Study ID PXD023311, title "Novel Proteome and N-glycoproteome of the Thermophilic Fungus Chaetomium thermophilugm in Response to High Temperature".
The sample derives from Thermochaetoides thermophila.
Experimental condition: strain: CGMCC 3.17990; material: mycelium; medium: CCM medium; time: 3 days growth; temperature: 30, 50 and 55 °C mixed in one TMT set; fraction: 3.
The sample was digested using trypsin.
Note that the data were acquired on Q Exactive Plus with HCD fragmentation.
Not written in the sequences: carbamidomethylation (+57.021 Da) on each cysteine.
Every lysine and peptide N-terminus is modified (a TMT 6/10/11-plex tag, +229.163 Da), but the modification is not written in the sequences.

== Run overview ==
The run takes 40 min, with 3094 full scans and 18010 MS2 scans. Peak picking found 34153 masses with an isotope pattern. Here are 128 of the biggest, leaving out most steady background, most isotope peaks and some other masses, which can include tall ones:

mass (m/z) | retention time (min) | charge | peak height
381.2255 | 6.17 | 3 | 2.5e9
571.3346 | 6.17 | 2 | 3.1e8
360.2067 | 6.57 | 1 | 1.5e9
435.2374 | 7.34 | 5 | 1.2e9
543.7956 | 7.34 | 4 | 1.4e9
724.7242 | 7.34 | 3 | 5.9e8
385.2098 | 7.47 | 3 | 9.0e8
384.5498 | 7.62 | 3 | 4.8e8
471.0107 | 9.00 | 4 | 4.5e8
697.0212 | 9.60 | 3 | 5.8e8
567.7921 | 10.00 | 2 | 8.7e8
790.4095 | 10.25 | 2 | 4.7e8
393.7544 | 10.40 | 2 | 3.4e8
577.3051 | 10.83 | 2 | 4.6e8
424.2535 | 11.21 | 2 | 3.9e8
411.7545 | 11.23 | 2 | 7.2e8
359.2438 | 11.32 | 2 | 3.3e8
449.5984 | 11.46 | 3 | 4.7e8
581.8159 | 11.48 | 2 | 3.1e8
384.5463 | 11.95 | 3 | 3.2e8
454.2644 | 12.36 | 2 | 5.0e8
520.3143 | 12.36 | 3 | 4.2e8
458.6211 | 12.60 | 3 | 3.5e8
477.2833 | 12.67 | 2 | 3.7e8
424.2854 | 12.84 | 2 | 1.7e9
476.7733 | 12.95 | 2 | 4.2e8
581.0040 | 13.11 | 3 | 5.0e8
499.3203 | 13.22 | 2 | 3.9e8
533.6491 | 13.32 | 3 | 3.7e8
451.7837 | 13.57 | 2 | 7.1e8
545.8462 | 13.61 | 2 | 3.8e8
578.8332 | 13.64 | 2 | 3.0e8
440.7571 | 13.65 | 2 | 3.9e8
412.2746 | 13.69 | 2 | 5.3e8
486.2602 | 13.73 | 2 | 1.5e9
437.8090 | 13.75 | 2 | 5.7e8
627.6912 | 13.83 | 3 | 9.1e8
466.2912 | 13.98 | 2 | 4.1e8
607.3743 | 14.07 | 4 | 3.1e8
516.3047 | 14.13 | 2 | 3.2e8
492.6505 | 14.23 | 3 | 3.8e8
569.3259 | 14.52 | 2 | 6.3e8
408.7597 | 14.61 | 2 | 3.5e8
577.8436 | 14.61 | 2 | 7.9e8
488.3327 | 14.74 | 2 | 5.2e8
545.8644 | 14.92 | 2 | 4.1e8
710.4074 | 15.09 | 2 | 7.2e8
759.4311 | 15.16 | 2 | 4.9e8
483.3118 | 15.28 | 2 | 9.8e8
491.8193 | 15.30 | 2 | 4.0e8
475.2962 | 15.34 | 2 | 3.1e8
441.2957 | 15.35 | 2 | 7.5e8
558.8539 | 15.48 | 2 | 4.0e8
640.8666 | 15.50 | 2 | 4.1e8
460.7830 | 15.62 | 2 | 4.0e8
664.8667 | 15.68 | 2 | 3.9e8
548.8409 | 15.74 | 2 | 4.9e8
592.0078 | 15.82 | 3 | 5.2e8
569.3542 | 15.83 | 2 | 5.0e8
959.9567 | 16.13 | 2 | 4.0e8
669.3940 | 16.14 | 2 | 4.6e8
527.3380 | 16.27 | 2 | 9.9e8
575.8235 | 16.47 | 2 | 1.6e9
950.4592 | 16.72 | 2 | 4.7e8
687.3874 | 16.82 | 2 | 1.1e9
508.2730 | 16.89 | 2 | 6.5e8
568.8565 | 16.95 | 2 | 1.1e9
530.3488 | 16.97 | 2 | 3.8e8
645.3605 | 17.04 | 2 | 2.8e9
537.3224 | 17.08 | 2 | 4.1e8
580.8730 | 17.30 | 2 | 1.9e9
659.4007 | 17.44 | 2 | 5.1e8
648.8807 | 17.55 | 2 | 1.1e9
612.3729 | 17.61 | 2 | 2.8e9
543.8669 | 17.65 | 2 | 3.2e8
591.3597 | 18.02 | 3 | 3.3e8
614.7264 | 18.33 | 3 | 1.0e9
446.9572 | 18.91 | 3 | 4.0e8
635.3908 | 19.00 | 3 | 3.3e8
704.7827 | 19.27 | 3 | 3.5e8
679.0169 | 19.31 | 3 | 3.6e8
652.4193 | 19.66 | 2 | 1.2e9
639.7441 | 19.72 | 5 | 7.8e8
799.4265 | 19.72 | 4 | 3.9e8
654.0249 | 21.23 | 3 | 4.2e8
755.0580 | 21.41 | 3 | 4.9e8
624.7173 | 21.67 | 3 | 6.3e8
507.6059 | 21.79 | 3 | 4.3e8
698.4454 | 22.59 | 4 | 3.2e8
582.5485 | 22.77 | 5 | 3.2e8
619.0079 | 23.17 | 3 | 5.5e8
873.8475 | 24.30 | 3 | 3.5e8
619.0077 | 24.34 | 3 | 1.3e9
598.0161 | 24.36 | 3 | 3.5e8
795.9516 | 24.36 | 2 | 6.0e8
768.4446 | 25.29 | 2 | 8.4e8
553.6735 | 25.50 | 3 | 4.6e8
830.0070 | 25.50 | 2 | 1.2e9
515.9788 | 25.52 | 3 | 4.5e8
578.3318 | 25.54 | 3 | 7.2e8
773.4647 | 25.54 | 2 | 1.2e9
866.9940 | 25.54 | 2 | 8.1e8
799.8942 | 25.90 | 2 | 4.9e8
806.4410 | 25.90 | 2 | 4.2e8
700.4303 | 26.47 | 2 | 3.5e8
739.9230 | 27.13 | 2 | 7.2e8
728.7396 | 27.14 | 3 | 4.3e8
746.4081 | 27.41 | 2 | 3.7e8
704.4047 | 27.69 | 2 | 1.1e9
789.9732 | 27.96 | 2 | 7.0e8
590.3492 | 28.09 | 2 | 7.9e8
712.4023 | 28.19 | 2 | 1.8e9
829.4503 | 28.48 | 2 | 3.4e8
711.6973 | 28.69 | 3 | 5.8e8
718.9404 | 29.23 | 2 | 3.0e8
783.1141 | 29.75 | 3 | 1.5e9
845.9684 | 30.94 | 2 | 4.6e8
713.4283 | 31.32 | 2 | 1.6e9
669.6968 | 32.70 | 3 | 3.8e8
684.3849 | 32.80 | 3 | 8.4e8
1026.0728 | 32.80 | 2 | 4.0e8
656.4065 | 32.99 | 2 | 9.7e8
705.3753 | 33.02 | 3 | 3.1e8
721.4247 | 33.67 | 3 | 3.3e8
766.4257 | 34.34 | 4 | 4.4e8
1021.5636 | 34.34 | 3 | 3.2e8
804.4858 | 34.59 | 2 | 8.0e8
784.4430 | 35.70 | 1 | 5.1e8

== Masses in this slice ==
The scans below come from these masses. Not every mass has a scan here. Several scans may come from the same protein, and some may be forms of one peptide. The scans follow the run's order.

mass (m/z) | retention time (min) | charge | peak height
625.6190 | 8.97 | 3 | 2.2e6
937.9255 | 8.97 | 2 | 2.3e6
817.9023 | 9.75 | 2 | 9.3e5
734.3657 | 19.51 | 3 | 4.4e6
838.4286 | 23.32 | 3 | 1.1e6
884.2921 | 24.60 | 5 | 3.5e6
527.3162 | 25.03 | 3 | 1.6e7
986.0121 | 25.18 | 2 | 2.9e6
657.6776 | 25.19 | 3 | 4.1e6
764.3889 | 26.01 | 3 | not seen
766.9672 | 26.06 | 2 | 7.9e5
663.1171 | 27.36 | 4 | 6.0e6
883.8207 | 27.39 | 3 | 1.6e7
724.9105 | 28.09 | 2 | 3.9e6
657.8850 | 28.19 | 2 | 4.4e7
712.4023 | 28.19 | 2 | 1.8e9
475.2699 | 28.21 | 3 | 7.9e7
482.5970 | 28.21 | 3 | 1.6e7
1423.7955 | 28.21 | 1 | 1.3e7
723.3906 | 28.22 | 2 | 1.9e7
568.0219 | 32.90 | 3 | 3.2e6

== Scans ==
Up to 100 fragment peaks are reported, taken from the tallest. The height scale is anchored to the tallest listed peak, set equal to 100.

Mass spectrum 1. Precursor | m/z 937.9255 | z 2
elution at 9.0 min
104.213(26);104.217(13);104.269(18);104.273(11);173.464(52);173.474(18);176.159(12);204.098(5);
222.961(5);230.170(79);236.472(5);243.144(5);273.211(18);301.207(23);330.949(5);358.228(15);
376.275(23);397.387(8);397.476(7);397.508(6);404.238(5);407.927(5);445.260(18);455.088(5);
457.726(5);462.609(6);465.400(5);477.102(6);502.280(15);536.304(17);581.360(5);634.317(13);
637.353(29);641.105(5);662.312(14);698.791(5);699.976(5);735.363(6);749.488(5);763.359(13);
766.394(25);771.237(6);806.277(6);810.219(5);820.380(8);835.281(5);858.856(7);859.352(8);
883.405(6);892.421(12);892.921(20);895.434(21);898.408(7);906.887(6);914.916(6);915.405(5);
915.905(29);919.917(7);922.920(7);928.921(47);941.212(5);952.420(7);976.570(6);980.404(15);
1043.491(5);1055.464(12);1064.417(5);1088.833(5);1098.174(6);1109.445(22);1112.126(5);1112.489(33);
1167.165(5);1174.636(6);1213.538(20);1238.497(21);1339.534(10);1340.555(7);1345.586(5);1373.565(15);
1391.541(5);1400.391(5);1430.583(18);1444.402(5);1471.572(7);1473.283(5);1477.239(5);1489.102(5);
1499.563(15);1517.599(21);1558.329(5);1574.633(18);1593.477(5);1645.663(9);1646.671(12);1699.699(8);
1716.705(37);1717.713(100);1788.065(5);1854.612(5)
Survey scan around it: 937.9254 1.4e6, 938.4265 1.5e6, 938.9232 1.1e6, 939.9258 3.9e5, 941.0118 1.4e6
Ions assigned:
376.275  y1 +K
536.304  y2 +C
637.353  y3 +T
766.394  y4 +Q(deam)
895.434  y5 +E
1055.464  y6 +C
1112.489  y7 +G
1213.538  y8 +T
1373.565  y9 +C
1430.583  y10 +G
1517.599  y11 +S
1574.633  y12 +G
301.207  b1 +A
358.228  b2 +G
445.260  b3 +S
502.280  b4 +G
662.312  b5 +C
763.359  b6 +T
820.380  b7 +G
980.404  b8 +C
1109.445  b9 +E
1238.497  b10 +Q(deam)
1339.534  b11 +T
1499.563  b12 +C
273.211  a1
634.317  a5
735.363  a6
952.420  a8
1471.572  a12
928.921  p-H2O++
230.170  cleaved tag
Best match: AGSGCTGCEQ(deam)TCK (99%)

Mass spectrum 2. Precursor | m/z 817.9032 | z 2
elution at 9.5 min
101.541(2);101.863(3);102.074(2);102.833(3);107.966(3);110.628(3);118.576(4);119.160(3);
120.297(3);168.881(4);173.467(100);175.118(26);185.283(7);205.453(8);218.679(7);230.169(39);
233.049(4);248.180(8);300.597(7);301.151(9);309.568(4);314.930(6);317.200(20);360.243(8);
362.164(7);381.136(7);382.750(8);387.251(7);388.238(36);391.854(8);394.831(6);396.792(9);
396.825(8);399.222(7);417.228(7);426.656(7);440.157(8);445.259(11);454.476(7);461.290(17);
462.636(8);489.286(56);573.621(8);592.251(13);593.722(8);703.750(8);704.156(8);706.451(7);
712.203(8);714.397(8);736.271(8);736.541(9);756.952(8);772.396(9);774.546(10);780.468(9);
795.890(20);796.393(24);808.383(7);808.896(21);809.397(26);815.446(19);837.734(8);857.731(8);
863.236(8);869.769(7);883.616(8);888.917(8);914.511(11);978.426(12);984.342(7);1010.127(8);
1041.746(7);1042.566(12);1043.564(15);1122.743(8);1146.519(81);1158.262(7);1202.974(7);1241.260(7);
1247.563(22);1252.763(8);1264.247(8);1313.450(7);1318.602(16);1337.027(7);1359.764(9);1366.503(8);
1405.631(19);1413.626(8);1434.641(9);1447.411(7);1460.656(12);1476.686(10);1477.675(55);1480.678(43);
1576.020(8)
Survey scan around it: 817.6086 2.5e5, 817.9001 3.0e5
Ions assigned:
175.118  y1 +R
592.251  y4 +CQE
978.426  y8
1146.519  y10 +PA
1247.563  y11 +T
1318.602  y12 +A
317.200  b1 +S
388.238  b2 +A
489.286  b3 +T
714.397  b6 +PAG
815.446  b7 +T
914.511  b8 +V
360.243  a2
461.290  a3
808.896  p-H2O++
230.169  cleaved tag
809.397  p-H2O++ 13C
Best match: SATPAGTVQ(deam)CQER (98%)

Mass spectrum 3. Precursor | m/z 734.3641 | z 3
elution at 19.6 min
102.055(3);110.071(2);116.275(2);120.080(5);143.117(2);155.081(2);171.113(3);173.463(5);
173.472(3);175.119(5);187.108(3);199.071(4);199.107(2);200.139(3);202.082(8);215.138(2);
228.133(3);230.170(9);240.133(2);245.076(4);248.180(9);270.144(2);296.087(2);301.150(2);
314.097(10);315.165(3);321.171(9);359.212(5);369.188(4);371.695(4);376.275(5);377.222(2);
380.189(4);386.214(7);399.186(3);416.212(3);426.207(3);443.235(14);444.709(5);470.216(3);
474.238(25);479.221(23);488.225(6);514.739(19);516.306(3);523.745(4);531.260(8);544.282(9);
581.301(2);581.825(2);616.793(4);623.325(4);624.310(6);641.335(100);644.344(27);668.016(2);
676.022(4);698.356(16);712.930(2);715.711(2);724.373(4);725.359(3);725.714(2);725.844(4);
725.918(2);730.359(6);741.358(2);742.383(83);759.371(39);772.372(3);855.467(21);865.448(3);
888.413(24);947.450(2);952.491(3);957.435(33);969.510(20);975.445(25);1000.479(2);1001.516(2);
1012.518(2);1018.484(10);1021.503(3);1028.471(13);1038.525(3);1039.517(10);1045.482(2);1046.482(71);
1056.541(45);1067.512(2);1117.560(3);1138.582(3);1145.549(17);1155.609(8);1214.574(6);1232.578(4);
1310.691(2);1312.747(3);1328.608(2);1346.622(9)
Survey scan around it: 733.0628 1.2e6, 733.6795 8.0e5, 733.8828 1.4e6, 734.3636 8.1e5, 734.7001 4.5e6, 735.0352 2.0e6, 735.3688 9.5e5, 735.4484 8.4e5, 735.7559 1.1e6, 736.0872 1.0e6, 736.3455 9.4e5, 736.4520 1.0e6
Ions assigned:
175.119  y1 +R
386.214  y4 +PGG
443.235  y5 +G
544.282  y6 +T
641.335  y7 +P
321.171  y7++
742.383  y8 +T
371.695  y8++
855.467  y9 +I
969.510  y10 +N
1056.541  y11 +S
1155.609  y12 +V
359.212  b1 +E
474.238  b2 +N(deam)
531.260  b3 +G
644.344  b4 +L
759.371  b5 +D
888.413  b6 +E
975.445  b7 +S
1046.482  b8 +A
1145.549  b9 +V
1232.578  b10 +S
1346.622  b11 +N
369.188  y4-NH3
426.207  y5-NH3
623.325  y7-H2O
624.310  y7-NH3
724.373  y8-H2O
725.359  y8-NH3
952.491  y10-NH3
1038.525  y11-H2O
1039.517  y11-NH3
1138.582  y12-NH3
741.358  b5-H2O
957.435  b7-H2O
1028.471  b8-H2O
1214.574  b10-H2O
1328.608  b11-H2O
947.450  a7
1018.484  a8
1117.560  a9
143.117  internal GL-CO
155.081  internal GP
171.113  internal GL
187.108  internal VS
199.107  internal TP
200.139  internal NI-CO
202.082  internal SN
215.138  internal IT
228.133  internal NI
245.076  internal DE
301.150  internal VSN
315.165  internal SNI
416.212  internal SNIT
102.055  imm E
230.170  cleaved tag
Best match: EN(deam)GLDESAVSNITPTGPGGR (99%)

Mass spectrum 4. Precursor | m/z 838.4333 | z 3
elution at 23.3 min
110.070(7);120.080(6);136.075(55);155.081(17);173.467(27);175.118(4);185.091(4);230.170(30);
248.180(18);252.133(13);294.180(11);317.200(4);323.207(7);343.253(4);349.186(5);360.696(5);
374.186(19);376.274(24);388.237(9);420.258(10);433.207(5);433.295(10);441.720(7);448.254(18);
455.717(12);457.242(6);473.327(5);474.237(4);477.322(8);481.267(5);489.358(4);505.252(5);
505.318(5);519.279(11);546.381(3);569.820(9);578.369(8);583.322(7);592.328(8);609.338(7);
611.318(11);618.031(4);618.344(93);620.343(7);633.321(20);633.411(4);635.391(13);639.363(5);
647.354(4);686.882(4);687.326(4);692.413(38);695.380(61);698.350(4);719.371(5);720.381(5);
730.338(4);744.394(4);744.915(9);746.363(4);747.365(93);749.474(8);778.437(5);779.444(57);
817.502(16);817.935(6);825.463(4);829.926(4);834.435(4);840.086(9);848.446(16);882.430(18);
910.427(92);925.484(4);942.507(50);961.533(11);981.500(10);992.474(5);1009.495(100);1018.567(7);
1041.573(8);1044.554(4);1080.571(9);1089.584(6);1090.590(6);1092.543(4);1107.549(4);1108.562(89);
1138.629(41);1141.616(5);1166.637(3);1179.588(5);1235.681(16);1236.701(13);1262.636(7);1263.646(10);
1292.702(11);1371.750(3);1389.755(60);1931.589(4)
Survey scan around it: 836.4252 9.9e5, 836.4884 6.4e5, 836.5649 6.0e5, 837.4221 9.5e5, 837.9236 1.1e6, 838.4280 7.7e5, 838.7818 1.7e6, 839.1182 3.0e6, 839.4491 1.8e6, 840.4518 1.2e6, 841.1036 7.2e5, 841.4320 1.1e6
Ions assigned:
376.274  y1 +K
477.322  y2 +T
578.369  y3 +T
635.391  y4 +G
692.413  y5 +G
779.444  y6 +S
942.507  y7 +Y
1041.573  y8 +V
1138.629  y9 +P
569.820  y9++
1235.681  y10 +P
618.344  y10++
1292.702  y11 +G
317.200  b1 +S
388.237  b2 +A
519.279  b3 +M
633.321  b4 +N
747.365  b5 +N
910.427  b6 +Y
1009.495  b7 +V
1108.562  b8 +V
925.484  y7-NH3
609.338  y10-H2O++
744.394  y13-NH3++
730.338  b5-NH3
992.474  b7-NH3
719.371  a5
882.430  a6
981.500  a7
1080.571  a8
155.081  internal GP
252.133  internal GPP
294.180  internal PPV
457.242  internal PPVY
136.075  imm Y
230.170  cleaved tag
Best match: SAMNNYVVP(ox)GPPVYSGGTTK (90%)

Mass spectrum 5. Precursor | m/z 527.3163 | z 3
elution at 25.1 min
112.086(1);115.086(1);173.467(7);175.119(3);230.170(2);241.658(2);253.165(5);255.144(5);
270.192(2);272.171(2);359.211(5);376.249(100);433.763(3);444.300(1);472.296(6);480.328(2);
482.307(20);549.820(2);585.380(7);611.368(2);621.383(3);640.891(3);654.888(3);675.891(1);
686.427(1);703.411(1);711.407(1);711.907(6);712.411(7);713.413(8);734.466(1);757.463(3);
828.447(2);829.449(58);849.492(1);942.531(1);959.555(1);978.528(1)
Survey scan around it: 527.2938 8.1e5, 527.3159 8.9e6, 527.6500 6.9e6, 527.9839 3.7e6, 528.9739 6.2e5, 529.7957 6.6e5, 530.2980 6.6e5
Ions assigned:
175.119  y1 +R
272.171  y2 +P
482.307  y4 +PL
241.658  y4++
376.249  y6++ +LR
433.763  y7++ +D
611.368  y10++ +LLE
359.211  b1 +E
472.296  b2 +L
585.380  b3 +L
829.449  b5 +ED
942.531  b6 +L
549.820  b7++ +R
654.888  b9++ +PL
703.411  b10++ +P
255.144  y2-NH3
621.383  y5-NH3
734.466  y6-NH3
849.492  y7-NH3
978.528  y8-NH3
444.300  a2
270.192  internal LR
480.328  internal LRPL
112.086  imm R-NH3
230.170  cleaved tag
Best match: ELLEDLRPLPR (99%)

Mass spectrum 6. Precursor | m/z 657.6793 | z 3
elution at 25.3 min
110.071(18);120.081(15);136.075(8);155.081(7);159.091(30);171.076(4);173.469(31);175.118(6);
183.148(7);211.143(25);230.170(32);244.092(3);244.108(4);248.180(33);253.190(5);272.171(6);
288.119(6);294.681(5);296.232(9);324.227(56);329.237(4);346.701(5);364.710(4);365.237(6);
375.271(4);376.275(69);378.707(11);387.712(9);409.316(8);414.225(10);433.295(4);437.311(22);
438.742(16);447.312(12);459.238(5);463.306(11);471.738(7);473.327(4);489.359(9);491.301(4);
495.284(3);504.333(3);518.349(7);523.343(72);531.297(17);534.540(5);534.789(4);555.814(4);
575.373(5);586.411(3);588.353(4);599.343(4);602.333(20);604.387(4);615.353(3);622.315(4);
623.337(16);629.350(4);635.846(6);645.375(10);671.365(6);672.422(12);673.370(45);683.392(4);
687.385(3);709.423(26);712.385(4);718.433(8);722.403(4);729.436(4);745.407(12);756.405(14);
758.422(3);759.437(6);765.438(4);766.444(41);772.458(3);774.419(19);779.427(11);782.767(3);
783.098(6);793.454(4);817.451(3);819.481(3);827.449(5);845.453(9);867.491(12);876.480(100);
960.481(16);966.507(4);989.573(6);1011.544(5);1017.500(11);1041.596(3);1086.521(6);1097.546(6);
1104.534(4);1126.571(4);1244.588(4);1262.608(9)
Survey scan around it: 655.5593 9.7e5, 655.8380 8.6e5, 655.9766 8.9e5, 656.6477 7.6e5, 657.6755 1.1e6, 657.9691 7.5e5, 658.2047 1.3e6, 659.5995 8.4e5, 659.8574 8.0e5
Ions assigned:
376.275  y1 +K
523.343  y2 +F
709.423  y3 +W
766.444  y4 +G
867.491  y5 +T
1011.544  y7 +GS
1126.571  y8 +D
329.237  b1 +V
531.297  b3 +SD
602.333  b4 +A
673.370  b5 +A
774.419  b6 +T
845.453  b7 +A
960.481  b8 +D
1017.500  b9 +G
1104.534  b10 +S
1262.608  b12 +TG
346.701  y3-NH3++
756.405  b6-H2O
827.449  b7-H2O
1086.521  b10-H2O
1244.588  b12-H2O
645.375  a5
244.092  internal ADG
288.119  internal TAD
120.081  imm F
159.091  imm W
230.170  cleaved tag
Best match: VSDAATADGSTGWFK (99%)

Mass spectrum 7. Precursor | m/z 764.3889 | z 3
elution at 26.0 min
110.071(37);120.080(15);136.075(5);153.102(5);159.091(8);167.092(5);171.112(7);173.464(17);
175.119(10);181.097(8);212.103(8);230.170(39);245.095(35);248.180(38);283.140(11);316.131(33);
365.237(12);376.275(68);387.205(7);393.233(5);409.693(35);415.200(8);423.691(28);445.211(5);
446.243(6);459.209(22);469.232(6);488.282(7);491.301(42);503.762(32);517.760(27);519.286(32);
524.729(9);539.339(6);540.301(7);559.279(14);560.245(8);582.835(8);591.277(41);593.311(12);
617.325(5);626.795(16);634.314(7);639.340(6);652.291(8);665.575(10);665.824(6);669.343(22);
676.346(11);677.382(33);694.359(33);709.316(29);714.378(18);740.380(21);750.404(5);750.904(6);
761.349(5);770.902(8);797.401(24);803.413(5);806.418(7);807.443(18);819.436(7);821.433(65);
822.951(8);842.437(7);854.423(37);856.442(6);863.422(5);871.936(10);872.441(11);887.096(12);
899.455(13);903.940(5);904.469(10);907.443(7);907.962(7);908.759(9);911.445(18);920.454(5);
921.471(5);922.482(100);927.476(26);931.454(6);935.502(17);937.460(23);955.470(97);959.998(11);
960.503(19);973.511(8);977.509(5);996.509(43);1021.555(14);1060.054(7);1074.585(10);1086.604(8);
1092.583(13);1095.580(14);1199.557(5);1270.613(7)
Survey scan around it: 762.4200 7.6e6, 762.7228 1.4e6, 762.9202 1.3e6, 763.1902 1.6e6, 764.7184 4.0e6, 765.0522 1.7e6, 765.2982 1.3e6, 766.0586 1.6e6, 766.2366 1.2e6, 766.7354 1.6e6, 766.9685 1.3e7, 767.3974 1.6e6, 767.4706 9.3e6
Ions assigned:
376.275  y1 +K
491.301  y2 +D
677.382  y3 +W
821.433  y5 +GS
922.482  y6 +T
1021.555  y7 +V
1092.583  y8 +A
393.233  b1 +Y
540.301  b2 +F
669.343  b3 +E
740.380  b4 +A
797.401  b5 +G
854.423  b6 +G
955.470  b7 +T
1199.557  b9 +PM(ox)
904.469  y6-H2O
1074.585  y8-H2O
937.460  b7-H2O
365.237  a1
927.476  a7
316.131  internal PM(ox)A
415.200  internal PM(ox)AV
120.080  imm F
136.075  imm Y
159.091  imm W
230.170  cleaved tag
Best match: YFEAGGTPM(ox)AVTGSWDK (90%)

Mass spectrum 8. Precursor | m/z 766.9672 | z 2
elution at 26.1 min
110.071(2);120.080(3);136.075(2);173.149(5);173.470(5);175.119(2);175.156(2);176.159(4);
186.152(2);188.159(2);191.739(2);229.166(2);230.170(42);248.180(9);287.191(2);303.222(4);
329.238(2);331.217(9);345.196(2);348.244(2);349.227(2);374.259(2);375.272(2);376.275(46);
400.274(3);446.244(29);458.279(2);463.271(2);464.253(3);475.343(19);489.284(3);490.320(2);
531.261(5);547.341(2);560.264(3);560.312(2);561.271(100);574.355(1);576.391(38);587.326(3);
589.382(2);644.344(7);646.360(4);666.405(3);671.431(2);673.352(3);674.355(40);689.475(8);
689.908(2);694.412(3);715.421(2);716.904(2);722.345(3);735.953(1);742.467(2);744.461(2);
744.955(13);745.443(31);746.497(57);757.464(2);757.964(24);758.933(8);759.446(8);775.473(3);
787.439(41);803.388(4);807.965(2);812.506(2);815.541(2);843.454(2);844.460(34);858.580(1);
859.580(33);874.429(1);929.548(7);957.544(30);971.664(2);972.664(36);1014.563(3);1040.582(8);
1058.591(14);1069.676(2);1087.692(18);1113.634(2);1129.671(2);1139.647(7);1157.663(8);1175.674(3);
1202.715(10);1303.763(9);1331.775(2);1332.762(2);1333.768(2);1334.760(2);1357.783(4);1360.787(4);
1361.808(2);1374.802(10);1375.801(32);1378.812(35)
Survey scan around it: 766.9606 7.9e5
Ions assigned:
376.275  y1 +K
475.343  y2 +V
576.391  y3 +T
689.475  y4 +I
746.497  y5 +G
859.580  y6 +I
972.664  y7 +I
1087.692  y8 +D
1202.715  y9 +D
331.217  b1 +T
446.244  b2 +D
561.271  b3 +D
674.355  b4 +I
787.439  b5 +I
844.460  b6 +G
957.544  b7 +I
1058.591  b8 +T
1157.663  b9 +V
1069.676  y8-H2O
1040.582  b8-H2O
1139.647  b9-H2O
303.222  a1
646.360  a4
759.446  a5
929.548  a7
1129.671  a9
757.964  p-H2O++
230.170  cleaved tag
Best match: TDDIIGITVK (99%)

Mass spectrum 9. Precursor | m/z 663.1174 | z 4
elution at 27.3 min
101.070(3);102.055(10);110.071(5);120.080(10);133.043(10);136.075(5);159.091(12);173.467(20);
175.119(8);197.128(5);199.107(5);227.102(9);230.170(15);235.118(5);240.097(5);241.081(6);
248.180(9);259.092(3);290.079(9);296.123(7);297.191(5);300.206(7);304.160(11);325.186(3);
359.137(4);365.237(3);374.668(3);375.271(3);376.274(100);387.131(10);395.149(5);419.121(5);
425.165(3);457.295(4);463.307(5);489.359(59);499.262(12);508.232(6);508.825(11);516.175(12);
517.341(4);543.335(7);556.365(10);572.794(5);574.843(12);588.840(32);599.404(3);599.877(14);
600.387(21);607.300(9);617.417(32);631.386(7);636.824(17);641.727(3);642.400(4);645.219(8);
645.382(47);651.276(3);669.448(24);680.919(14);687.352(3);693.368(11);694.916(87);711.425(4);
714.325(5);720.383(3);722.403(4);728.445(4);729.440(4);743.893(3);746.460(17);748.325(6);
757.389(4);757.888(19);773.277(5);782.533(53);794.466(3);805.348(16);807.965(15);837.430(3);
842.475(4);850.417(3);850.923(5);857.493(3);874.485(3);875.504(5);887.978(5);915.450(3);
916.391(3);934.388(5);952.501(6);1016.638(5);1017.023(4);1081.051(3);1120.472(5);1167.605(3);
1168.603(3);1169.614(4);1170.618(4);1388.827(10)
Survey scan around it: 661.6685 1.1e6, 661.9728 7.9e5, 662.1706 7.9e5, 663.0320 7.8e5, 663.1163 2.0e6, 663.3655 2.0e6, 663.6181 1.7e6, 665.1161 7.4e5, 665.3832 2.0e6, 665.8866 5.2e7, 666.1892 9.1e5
Ions assigned:
376.274  y1 +K
489.359  y2 +I
617.417  y3 +Q
746.460  y4 +E
875.504  y5 +E
457.295  b2 +NL
556.365  b3 +V
669.448  b4 +I
782.533  b5 +I
1016.638  b7 +PH
508.825  b7++
588.840  b8++ +C
645.382  b9++ +L
1388.827  b10 +V
694.916  b10++
807.965  b12++ +PE
887.978  b13++ +C
952.501  b14++ +E
1017.023  b15++ +E
1081.051  b16++ +Q
599.404  y3-H2O
600.387  y3-NH3
728.445  y4-H2O
857.493  y5-H2O
197.128  internal VP
199.107  internal PE-CO
227.102  internal PE
235.118  internal PH
241.081  internal EE-H2O
259.092  internal EE
290.079  internal EC
387.131  internal PEC
395.149  internal PHC
419.121  internal ECE
508.232  internal IPHC
516.175  internal PECE
607.300  internal PHCLV
645.219  internal PECEE
773.277  internal PECEEQ
101.070  imm Q
102.055  imm E
110.071  imm H
133.043  imm C(cam)
230.170  cleaved tag
Best match: NLVIIPHCLVPECEEQIK (99%)

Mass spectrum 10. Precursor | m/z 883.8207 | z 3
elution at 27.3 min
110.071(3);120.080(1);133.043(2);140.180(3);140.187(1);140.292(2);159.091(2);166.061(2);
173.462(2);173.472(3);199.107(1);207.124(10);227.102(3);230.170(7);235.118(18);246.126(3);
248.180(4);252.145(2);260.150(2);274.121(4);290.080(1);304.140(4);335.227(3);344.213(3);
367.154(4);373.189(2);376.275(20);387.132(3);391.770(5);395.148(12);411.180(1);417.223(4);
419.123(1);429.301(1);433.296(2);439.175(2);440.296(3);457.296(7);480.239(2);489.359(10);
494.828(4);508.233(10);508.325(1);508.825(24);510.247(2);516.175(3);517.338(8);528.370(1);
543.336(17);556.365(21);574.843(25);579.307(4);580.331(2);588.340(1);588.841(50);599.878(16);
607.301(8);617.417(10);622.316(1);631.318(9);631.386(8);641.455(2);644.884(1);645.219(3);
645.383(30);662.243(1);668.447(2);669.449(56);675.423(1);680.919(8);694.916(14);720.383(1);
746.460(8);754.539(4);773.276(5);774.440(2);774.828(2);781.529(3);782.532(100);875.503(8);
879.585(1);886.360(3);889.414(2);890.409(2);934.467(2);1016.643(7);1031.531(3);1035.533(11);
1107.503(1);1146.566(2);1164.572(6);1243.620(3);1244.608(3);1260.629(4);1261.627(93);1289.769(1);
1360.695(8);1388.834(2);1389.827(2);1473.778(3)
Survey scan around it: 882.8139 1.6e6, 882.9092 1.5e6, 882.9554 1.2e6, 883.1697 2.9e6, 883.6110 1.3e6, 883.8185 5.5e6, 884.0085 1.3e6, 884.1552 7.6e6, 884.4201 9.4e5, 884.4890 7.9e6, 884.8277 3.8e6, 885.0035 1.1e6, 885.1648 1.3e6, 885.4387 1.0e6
The same neutral mass as scan 9, at another charge and at about the same time. The peaks in common include that scan's b9++, b10, b10++, y1, y2, y3, y4 and y5.
Ions assigned:
376.275  y1 +K
489.359  y2 +I
617.417  y3 +Q
746.460  y4 +E
875.503  y5 +E
1035.533  y6 +C
1164.572  y7 +E
1261.627  y8 +P
631.318  y8++
1360.695  y9 +V
1473.778  y10 +L
934.467  y13++ +PHC
344.213  b1 +N
457.296  b2 +L
556.365  b3 +V
669.449  b4 +I
782.532  b5 +I
879.585  b6 +P
1016.643  b7 +H
508.825  b7++
588.841  b8++ +C
1289.769  b9 +L
645.383  b9++
1388.834  b10 +V
694.916  b10++
1146.566  y7-H2O
1243.620  y8-H2O
1244.608  y8-NH3
622.316  y8-H2O++
580.331  b8-NH3++
429.301  a2
528.370  a3
641.455  a4
754.539  a5
199.107  internal PE-CO
207.124  internal PH-CO
227.102  internal PE
235.118  internal PH
246.126  internal CL-CO
274.121  internal CL
290.080  internal EC
373.189  internal CLV
387.132  internal PEC
395.148  internal PHC
411.180  internal HCL
419.123  internal ECE
508.233  internal IPHC
510.247  internal HCLV
516.175  internal PECE
607.301  internal PHCLV
645.219  internal PECEE
773.276  internal PECEEQ
110.071  imm H
133.043  imm C(cam)
230.170  cleaved tag
1389.827  b10 13C
Best match: NLVIIPHCLVPECEEQIK (99%)

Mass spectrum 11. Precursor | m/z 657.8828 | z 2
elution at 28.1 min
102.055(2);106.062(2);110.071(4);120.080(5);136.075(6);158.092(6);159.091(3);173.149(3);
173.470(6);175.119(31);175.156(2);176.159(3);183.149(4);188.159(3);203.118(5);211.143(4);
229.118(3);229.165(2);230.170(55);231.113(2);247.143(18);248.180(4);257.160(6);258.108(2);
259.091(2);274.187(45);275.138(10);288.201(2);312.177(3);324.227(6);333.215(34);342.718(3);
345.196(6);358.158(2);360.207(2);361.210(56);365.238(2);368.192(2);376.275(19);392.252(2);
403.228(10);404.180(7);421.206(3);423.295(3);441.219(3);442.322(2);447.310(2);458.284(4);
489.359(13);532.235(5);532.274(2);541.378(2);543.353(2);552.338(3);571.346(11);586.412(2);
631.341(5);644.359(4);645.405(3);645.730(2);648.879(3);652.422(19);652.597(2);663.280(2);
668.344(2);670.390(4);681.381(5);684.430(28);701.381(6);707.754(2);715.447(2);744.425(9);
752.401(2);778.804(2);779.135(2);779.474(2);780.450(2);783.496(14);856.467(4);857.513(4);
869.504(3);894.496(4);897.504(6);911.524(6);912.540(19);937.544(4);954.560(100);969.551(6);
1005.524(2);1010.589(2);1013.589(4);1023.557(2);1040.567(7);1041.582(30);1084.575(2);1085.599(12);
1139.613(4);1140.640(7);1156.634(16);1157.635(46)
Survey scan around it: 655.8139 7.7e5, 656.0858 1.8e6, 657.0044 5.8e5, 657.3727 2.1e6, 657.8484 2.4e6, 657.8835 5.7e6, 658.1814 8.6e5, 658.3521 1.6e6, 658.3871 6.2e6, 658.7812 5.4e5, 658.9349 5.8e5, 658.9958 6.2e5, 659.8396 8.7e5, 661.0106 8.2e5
Ions assigned:
175.119  y1 +R
274.187  y2 +V
403.228  y3 +E
532.274  y4 +E
631.341  y5 +V
744.425  y6 +L
857.513  y7 +L
954.560  y8 +P
361.210  b1 +M
571.346  b3 +PL
684.430  b4 +L
783.496  b5 +V
912.540  b6 +E
1041.582  b7 +E
158.092  y1-NH3
257.160  y2-NH3
333.215  a1
543.353  a3
1013.589  a7
648.879  p-H2O++
183.149  internal PL-CO
211.143  internal PL
229.118  internal VE
259.091  internal EE
324.227  internal PLL
358.158  internal VEE
423.295  internal PLLV
552.338  internal PLLVE
681.381  internal PLLVEE
102.055  imm E
230.170  cleaved tag
Best match: MPLLVEEVR (99%)

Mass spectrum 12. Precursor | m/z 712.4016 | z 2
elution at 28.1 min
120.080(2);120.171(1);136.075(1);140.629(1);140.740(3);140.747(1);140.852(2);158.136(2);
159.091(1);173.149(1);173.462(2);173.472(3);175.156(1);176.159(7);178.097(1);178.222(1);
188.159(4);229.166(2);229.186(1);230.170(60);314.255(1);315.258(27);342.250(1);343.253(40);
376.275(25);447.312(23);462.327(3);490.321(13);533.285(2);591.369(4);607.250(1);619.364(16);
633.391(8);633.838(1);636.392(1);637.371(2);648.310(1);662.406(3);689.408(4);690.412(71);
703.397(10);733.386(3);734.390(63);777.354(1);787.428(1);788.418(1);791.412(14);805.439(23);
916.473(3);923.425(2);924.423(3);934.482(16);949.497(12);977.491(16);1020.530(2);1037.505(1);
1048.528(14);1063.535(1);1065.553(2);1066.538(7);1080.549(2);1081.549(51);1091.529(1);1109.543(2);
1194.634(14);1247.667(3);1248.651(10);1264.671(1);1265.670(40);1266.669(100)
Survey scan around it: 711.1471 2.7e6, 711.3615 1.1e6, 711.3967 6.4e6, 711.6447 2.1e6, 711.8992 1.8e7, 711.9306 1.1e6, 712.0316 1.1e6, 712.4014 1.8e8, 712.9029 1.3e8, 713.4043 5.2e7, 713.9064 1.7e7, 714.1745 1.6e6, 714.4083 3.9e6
Ions assigned:
376.275  y1 +K
447.312  y2 +A
633.391  y3 +W
690.412  y4 +G
805.439  y5 +D
934.482  y6 +E
1081.549  y7 +F
343.253  b1 +I
490.321  b2 +F
619.364  b3 +E
734.390  b4 +D
791.412  b5 +G
977.491  b6 +W
1048.528  b7 +A
787.428  y5-H2O
788.418  y5-NH3
916.473  y6-H2O
1063.535  y7-H2O
315.258  a1
462.327  a2
591.369  a3
949.497  a6
1020.530  a7
703.397  p-H2O++
120.080  imm F
159.091  imm W
230.170  cleaved tag
Best match: IFEDGWAK (99%)

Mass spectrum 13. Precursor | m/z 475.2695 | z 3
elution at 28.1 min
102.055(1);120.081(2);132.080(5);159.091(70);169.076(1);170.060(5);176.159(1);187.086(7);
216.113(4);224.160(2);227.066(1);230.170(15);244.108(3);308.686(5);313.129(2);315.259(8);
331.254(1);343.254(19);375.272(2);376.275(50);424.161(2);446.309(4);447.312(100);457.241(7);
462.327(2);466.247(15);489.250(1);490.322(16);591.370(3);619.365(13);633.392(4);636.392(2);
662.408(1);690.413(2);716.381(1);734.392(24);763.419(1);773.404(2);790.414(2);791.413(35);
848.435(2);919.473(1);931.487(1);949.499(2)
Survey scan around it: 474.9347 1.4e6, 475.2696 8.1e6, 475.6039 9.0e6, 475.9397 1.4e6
The same neutral mass as scan 12, at another charge and at about the same time. Recurring here: scan 12's b2, b3, b4, b5, y1, y2, y3 and y4.
Ions assigned:
376.275  y1 +K
447.312  y2 +A
224.160  y2++
633.392  y3 +W
690.413  y4 +G
343.254  b1 +I
490.322  b2 +F
619.365  b3 +E
734.392  b4 +D
791.413  b5 +G
308.686  y3-NH3++
716.381  b4-H2O
773.404  b5-H2O
315.259  a1
462.327  a2
591.370  a3
763.419  a5
216.113  internal GW-CO
244.108  internal GW
102.055  imm E
120.081  imm F
159.091  imm W
230.170  cleaved tag
Best match: IFEDGWAK (99%)

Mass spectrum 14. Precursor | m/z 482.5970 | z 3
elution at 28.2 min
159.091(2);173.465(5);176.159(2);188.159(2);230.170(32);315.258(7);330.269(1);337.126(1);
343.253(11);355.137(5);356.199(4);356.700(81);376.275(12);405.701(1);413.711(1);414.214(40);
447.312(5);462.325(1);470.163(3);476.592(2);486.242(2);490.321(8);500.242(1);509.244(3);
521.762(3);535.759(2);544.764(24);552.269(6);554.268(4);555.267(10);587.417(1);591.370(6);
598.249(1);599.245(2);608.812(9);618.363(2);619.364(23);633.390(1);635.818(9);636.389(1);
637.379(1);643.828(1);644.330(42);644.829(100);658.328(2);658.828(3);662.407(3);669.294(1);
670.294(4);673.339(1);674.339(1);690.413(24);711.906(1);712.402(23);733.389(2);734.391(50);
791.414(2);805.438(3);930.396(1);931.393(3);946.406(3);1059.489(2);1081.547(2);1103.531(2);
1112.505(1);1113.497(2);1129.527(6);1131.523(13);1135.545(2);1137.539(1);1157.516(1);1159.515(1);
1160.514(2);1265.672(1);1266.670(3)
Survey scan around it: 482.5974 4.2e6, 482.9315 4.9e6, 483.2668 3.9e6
Ions assigned: no assignments
Best match: not identified

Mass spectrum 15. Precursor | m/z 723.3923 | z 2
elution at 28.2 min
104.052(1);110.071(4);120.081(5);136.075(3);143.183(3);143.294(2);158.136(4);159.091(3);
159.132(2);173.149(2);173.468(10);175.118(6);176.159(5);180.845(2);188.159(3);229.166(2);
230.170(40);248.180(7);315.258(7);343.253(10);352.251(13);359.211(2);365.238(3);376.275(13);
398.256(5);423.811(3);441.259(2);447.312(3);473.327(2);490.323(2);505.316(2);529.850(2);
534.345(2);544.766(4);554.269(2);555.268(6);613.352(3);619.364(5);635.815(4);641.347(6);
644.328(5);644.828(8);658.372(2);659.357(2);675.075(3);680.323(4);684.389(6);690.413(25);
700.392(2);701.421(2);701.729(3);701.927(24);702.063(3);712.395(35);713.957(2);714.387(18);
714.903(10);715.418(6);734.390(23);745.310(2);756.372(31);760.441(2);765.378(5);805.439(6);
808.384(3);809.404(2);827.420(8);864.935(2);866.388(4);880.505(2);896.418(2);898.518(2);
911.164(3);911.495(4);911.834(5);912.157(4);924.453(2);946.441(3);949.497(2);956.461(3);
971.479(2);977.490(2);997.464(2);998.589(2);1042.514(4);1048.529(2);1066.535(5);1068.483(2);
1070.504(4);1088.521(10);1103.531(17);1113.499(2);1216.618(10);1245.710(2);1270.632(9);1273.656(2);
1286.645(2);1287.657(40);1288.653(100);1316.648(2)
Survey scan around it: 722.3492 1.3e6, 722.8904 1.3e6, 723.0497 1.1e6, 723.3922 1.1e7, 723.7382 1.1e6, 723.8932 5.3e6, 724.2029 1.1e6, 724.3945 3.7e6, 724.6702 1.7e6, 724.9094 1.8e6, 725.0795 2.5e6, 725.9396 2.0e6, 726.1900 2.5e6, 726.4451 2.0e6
Against scan 12, this peptide measures about 21.98 Da heavier. Recurring here: scan 12's b1, b2, b3, y1, y2 and y4. Moved by the same mass: that scan's b4 to 756.372, b7 to 1070.504, y5 to 827.420, y6 to 956.461, y7 to 1103.531.
Ions assigned:
376.275  y1 +K
447.312  y2 +A
690.413  y4 +GW
827.420  y5 +D(na)
956.461  y6 +E
1103.531  y7 +F
343.253  b1 +I
490.323  b2 +F
619.364  b3 +E
756.372  b4 +D(na)
1070.504  b7 +GWA
809.404  y5-H2O
315.258  a1
1042.514  a7
714.387  p-H2O++
120.081  imm F
159.091  imm W
230.170  cleaved tag
Best match: IFEDGWAK plus a sodium ion in place of a proton (+21.982 Da), site not determined (90%)

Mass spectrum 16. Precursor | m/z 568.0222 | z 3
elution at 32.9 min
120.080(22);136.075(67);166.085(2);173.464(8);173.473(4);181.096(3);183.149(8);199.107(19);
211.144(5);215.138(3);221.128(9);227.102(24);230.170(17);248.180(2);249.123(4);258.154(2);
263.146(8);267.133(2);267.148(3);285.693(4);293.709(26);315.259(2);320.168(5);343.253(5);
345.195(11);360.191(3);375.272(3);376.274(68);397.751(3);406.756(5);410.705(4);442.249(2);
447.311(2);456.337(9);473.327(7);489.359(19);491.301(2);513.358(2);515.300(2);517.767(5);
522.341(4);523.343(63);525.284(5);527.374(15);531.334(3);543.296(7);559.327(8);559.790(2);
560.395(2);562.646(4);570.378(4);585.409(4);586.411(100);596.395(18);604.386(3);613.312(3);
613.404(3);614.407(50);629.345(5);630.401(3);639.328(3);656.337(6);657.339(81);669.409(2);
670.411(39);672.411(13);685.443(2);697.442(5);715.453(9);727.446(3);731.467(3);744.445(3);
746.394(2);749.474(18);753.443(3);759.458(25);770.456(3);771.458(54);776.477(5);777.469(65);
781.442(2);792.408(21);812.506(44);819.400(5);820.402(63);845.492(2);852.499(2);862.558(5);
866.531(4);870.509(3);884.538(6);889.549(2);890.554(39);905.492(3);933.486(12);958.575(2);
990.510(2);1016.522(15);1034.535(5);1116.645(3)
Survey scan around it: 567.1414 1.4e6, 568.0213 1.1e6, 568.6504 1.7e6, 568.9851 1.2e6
Ions assigned:
376.274  y1 +K
489.359  y2 +L
586.411  y3 +P
293.709  y3++
715.453  y4 +E
812.506  y5 +P
406.756  y5++
343.253  b1 +L
456.337  b2 +L
527.374  b3 +A
614.407  b4 +S
777.469  b5 +Y
890.554  b6 +L
1116.645  b8 +PE
697.442  y4-H2O
397.751  y5-H2O++
596.395  b4-H2O
759.458  b5-H2O
315.259  a1
749.474  a5
862.558  a6
183.149  internal LP-CO
199.107  internal PE-CO
211.144  internal LP
227.102  internal PE
136.075  imm Y
230.170  cleaved tag
Best match: LLASYLPEPLK (99%)
Probably mixed in: DPTNYLTFFK [z=3] - b2 442.249, y2 523.343, b3 543.296, b4 657.339, y3 670.411, y4 771.458, b5 820.402, y5 884.538, b6 933.486, b7 1034.535

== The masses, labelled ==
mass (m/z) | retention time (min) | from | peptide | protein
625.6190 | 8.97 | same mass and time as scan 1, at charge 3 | AGSGCTGCEQ(deam)TCK | lytic cellulose monooxygenase (C4-dehydrogenating) (G0S408)
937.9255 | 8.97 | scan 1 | AGSGCTGCEQ(deam)TCK | lytic cellulose monooxygenase (C4-dehydrogenating) (G0S408)
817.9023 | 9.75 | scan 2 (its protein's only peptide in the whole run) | SATPAGTVQ(deam)CQER | GLE2 (rests on one peptide)
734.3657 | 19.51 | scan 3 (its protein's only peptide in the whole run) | EN(deam)GLDESAVSNITPTGPGGR | CTHT_0025050 (rests on one peptide)
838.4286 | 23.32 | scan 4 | SAMNNYVVP(ox)GPPVYSGGTTK | lytic cellulose monooxygenase (C4-dehydrogenating) (G0S408)
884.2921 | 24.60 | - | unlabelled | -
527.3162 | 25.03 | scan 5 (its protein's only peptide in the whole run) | ELLEDLRPLPR | Uncharacterized protein (G0S1T6) (rests on one peptide)
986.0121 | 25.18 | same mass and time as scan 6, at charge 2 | VSDAATADGSTGWFK | lytic cellulose monooxygenase (C4-dehydrogenating) (G0S408)
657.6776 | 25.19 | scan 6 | VSDAATADGSTGWFK | lytic cellulose monooxygenase (C4-dehydrogenating) (G0S408)
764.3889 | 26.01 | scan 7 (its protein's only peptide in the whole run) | YFEAGGTPM(ox)AVTGSWDK | GLE2 (rests on one peptide)
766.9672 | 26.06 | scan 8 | TDDIIGITVK | proline--tRNA ligase (G0S7A3)
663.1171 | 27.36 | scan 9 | NLVIIPHCLVPECEEQIK | proline--tRNA ligase (G0S7A3)
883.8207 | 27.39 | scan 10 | NLVIIPHCLVPECEEQIK | proline--tRNA ligase (G0S7A3)
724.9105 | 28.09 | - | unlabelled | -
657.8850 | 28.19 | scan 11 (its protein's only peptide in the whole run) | MPLLVEEVR | Arsenite translocating ATPase-like protein (G0SFE0) (rests on one peptide)
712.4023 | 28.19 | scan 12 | IFEDGWAK | lytic cellulose monooxygenase (C4-dehydrogenating) (G0S408)
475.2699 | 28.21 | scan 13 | IFEDGWAK | lytic cellulose monooxygenase (C4-dehydrogenating) (G0S408)
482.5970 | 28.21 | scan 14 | unlabelled | -
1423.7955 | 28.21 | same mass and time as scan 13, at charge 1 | IFEDGWAK | lytic cellulose monooxygenase (C4-dehydrogenating) (G0S408)
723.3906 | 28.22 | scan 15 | IFEDGWAK, carrying a sodium ion in place of a proton (+21.982 Da) at an undetermined site | lytic cellulose monooxygenase (C4-dehydrogenating) (G0S408)
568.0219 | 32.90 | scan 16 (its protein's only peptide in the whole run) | LLASYLPEPLK | Actin-related protein (G0RYN1) (rests on one peptide)

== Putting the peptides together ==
- Scans 1, 4, 6, 12, 13 and 15: 4 peptides of lytic cellulose monooxygenase (C4-dehydrogenating) (CTHT_0022130, G0S408, Chaetomium thermophilum). These scans cover residues 109-131, 227-246 and 248-260 of its 322 residues.
- Scans 2 and 7: 2 peptides of mRNA export factor GLE2 (GLE2, G0SEA3, Chaetomium thermophilum). These scans cover residues 127-143 and 152-164 of its 357 residues.
- Scans 8, 9 and 10: 2 peptides of proline--tRNA ligase (CTHT_0036140, G0S7A3, Chaetomium thermophilum). These scans cover residues 34-43 and 466-483 of its 546 residues.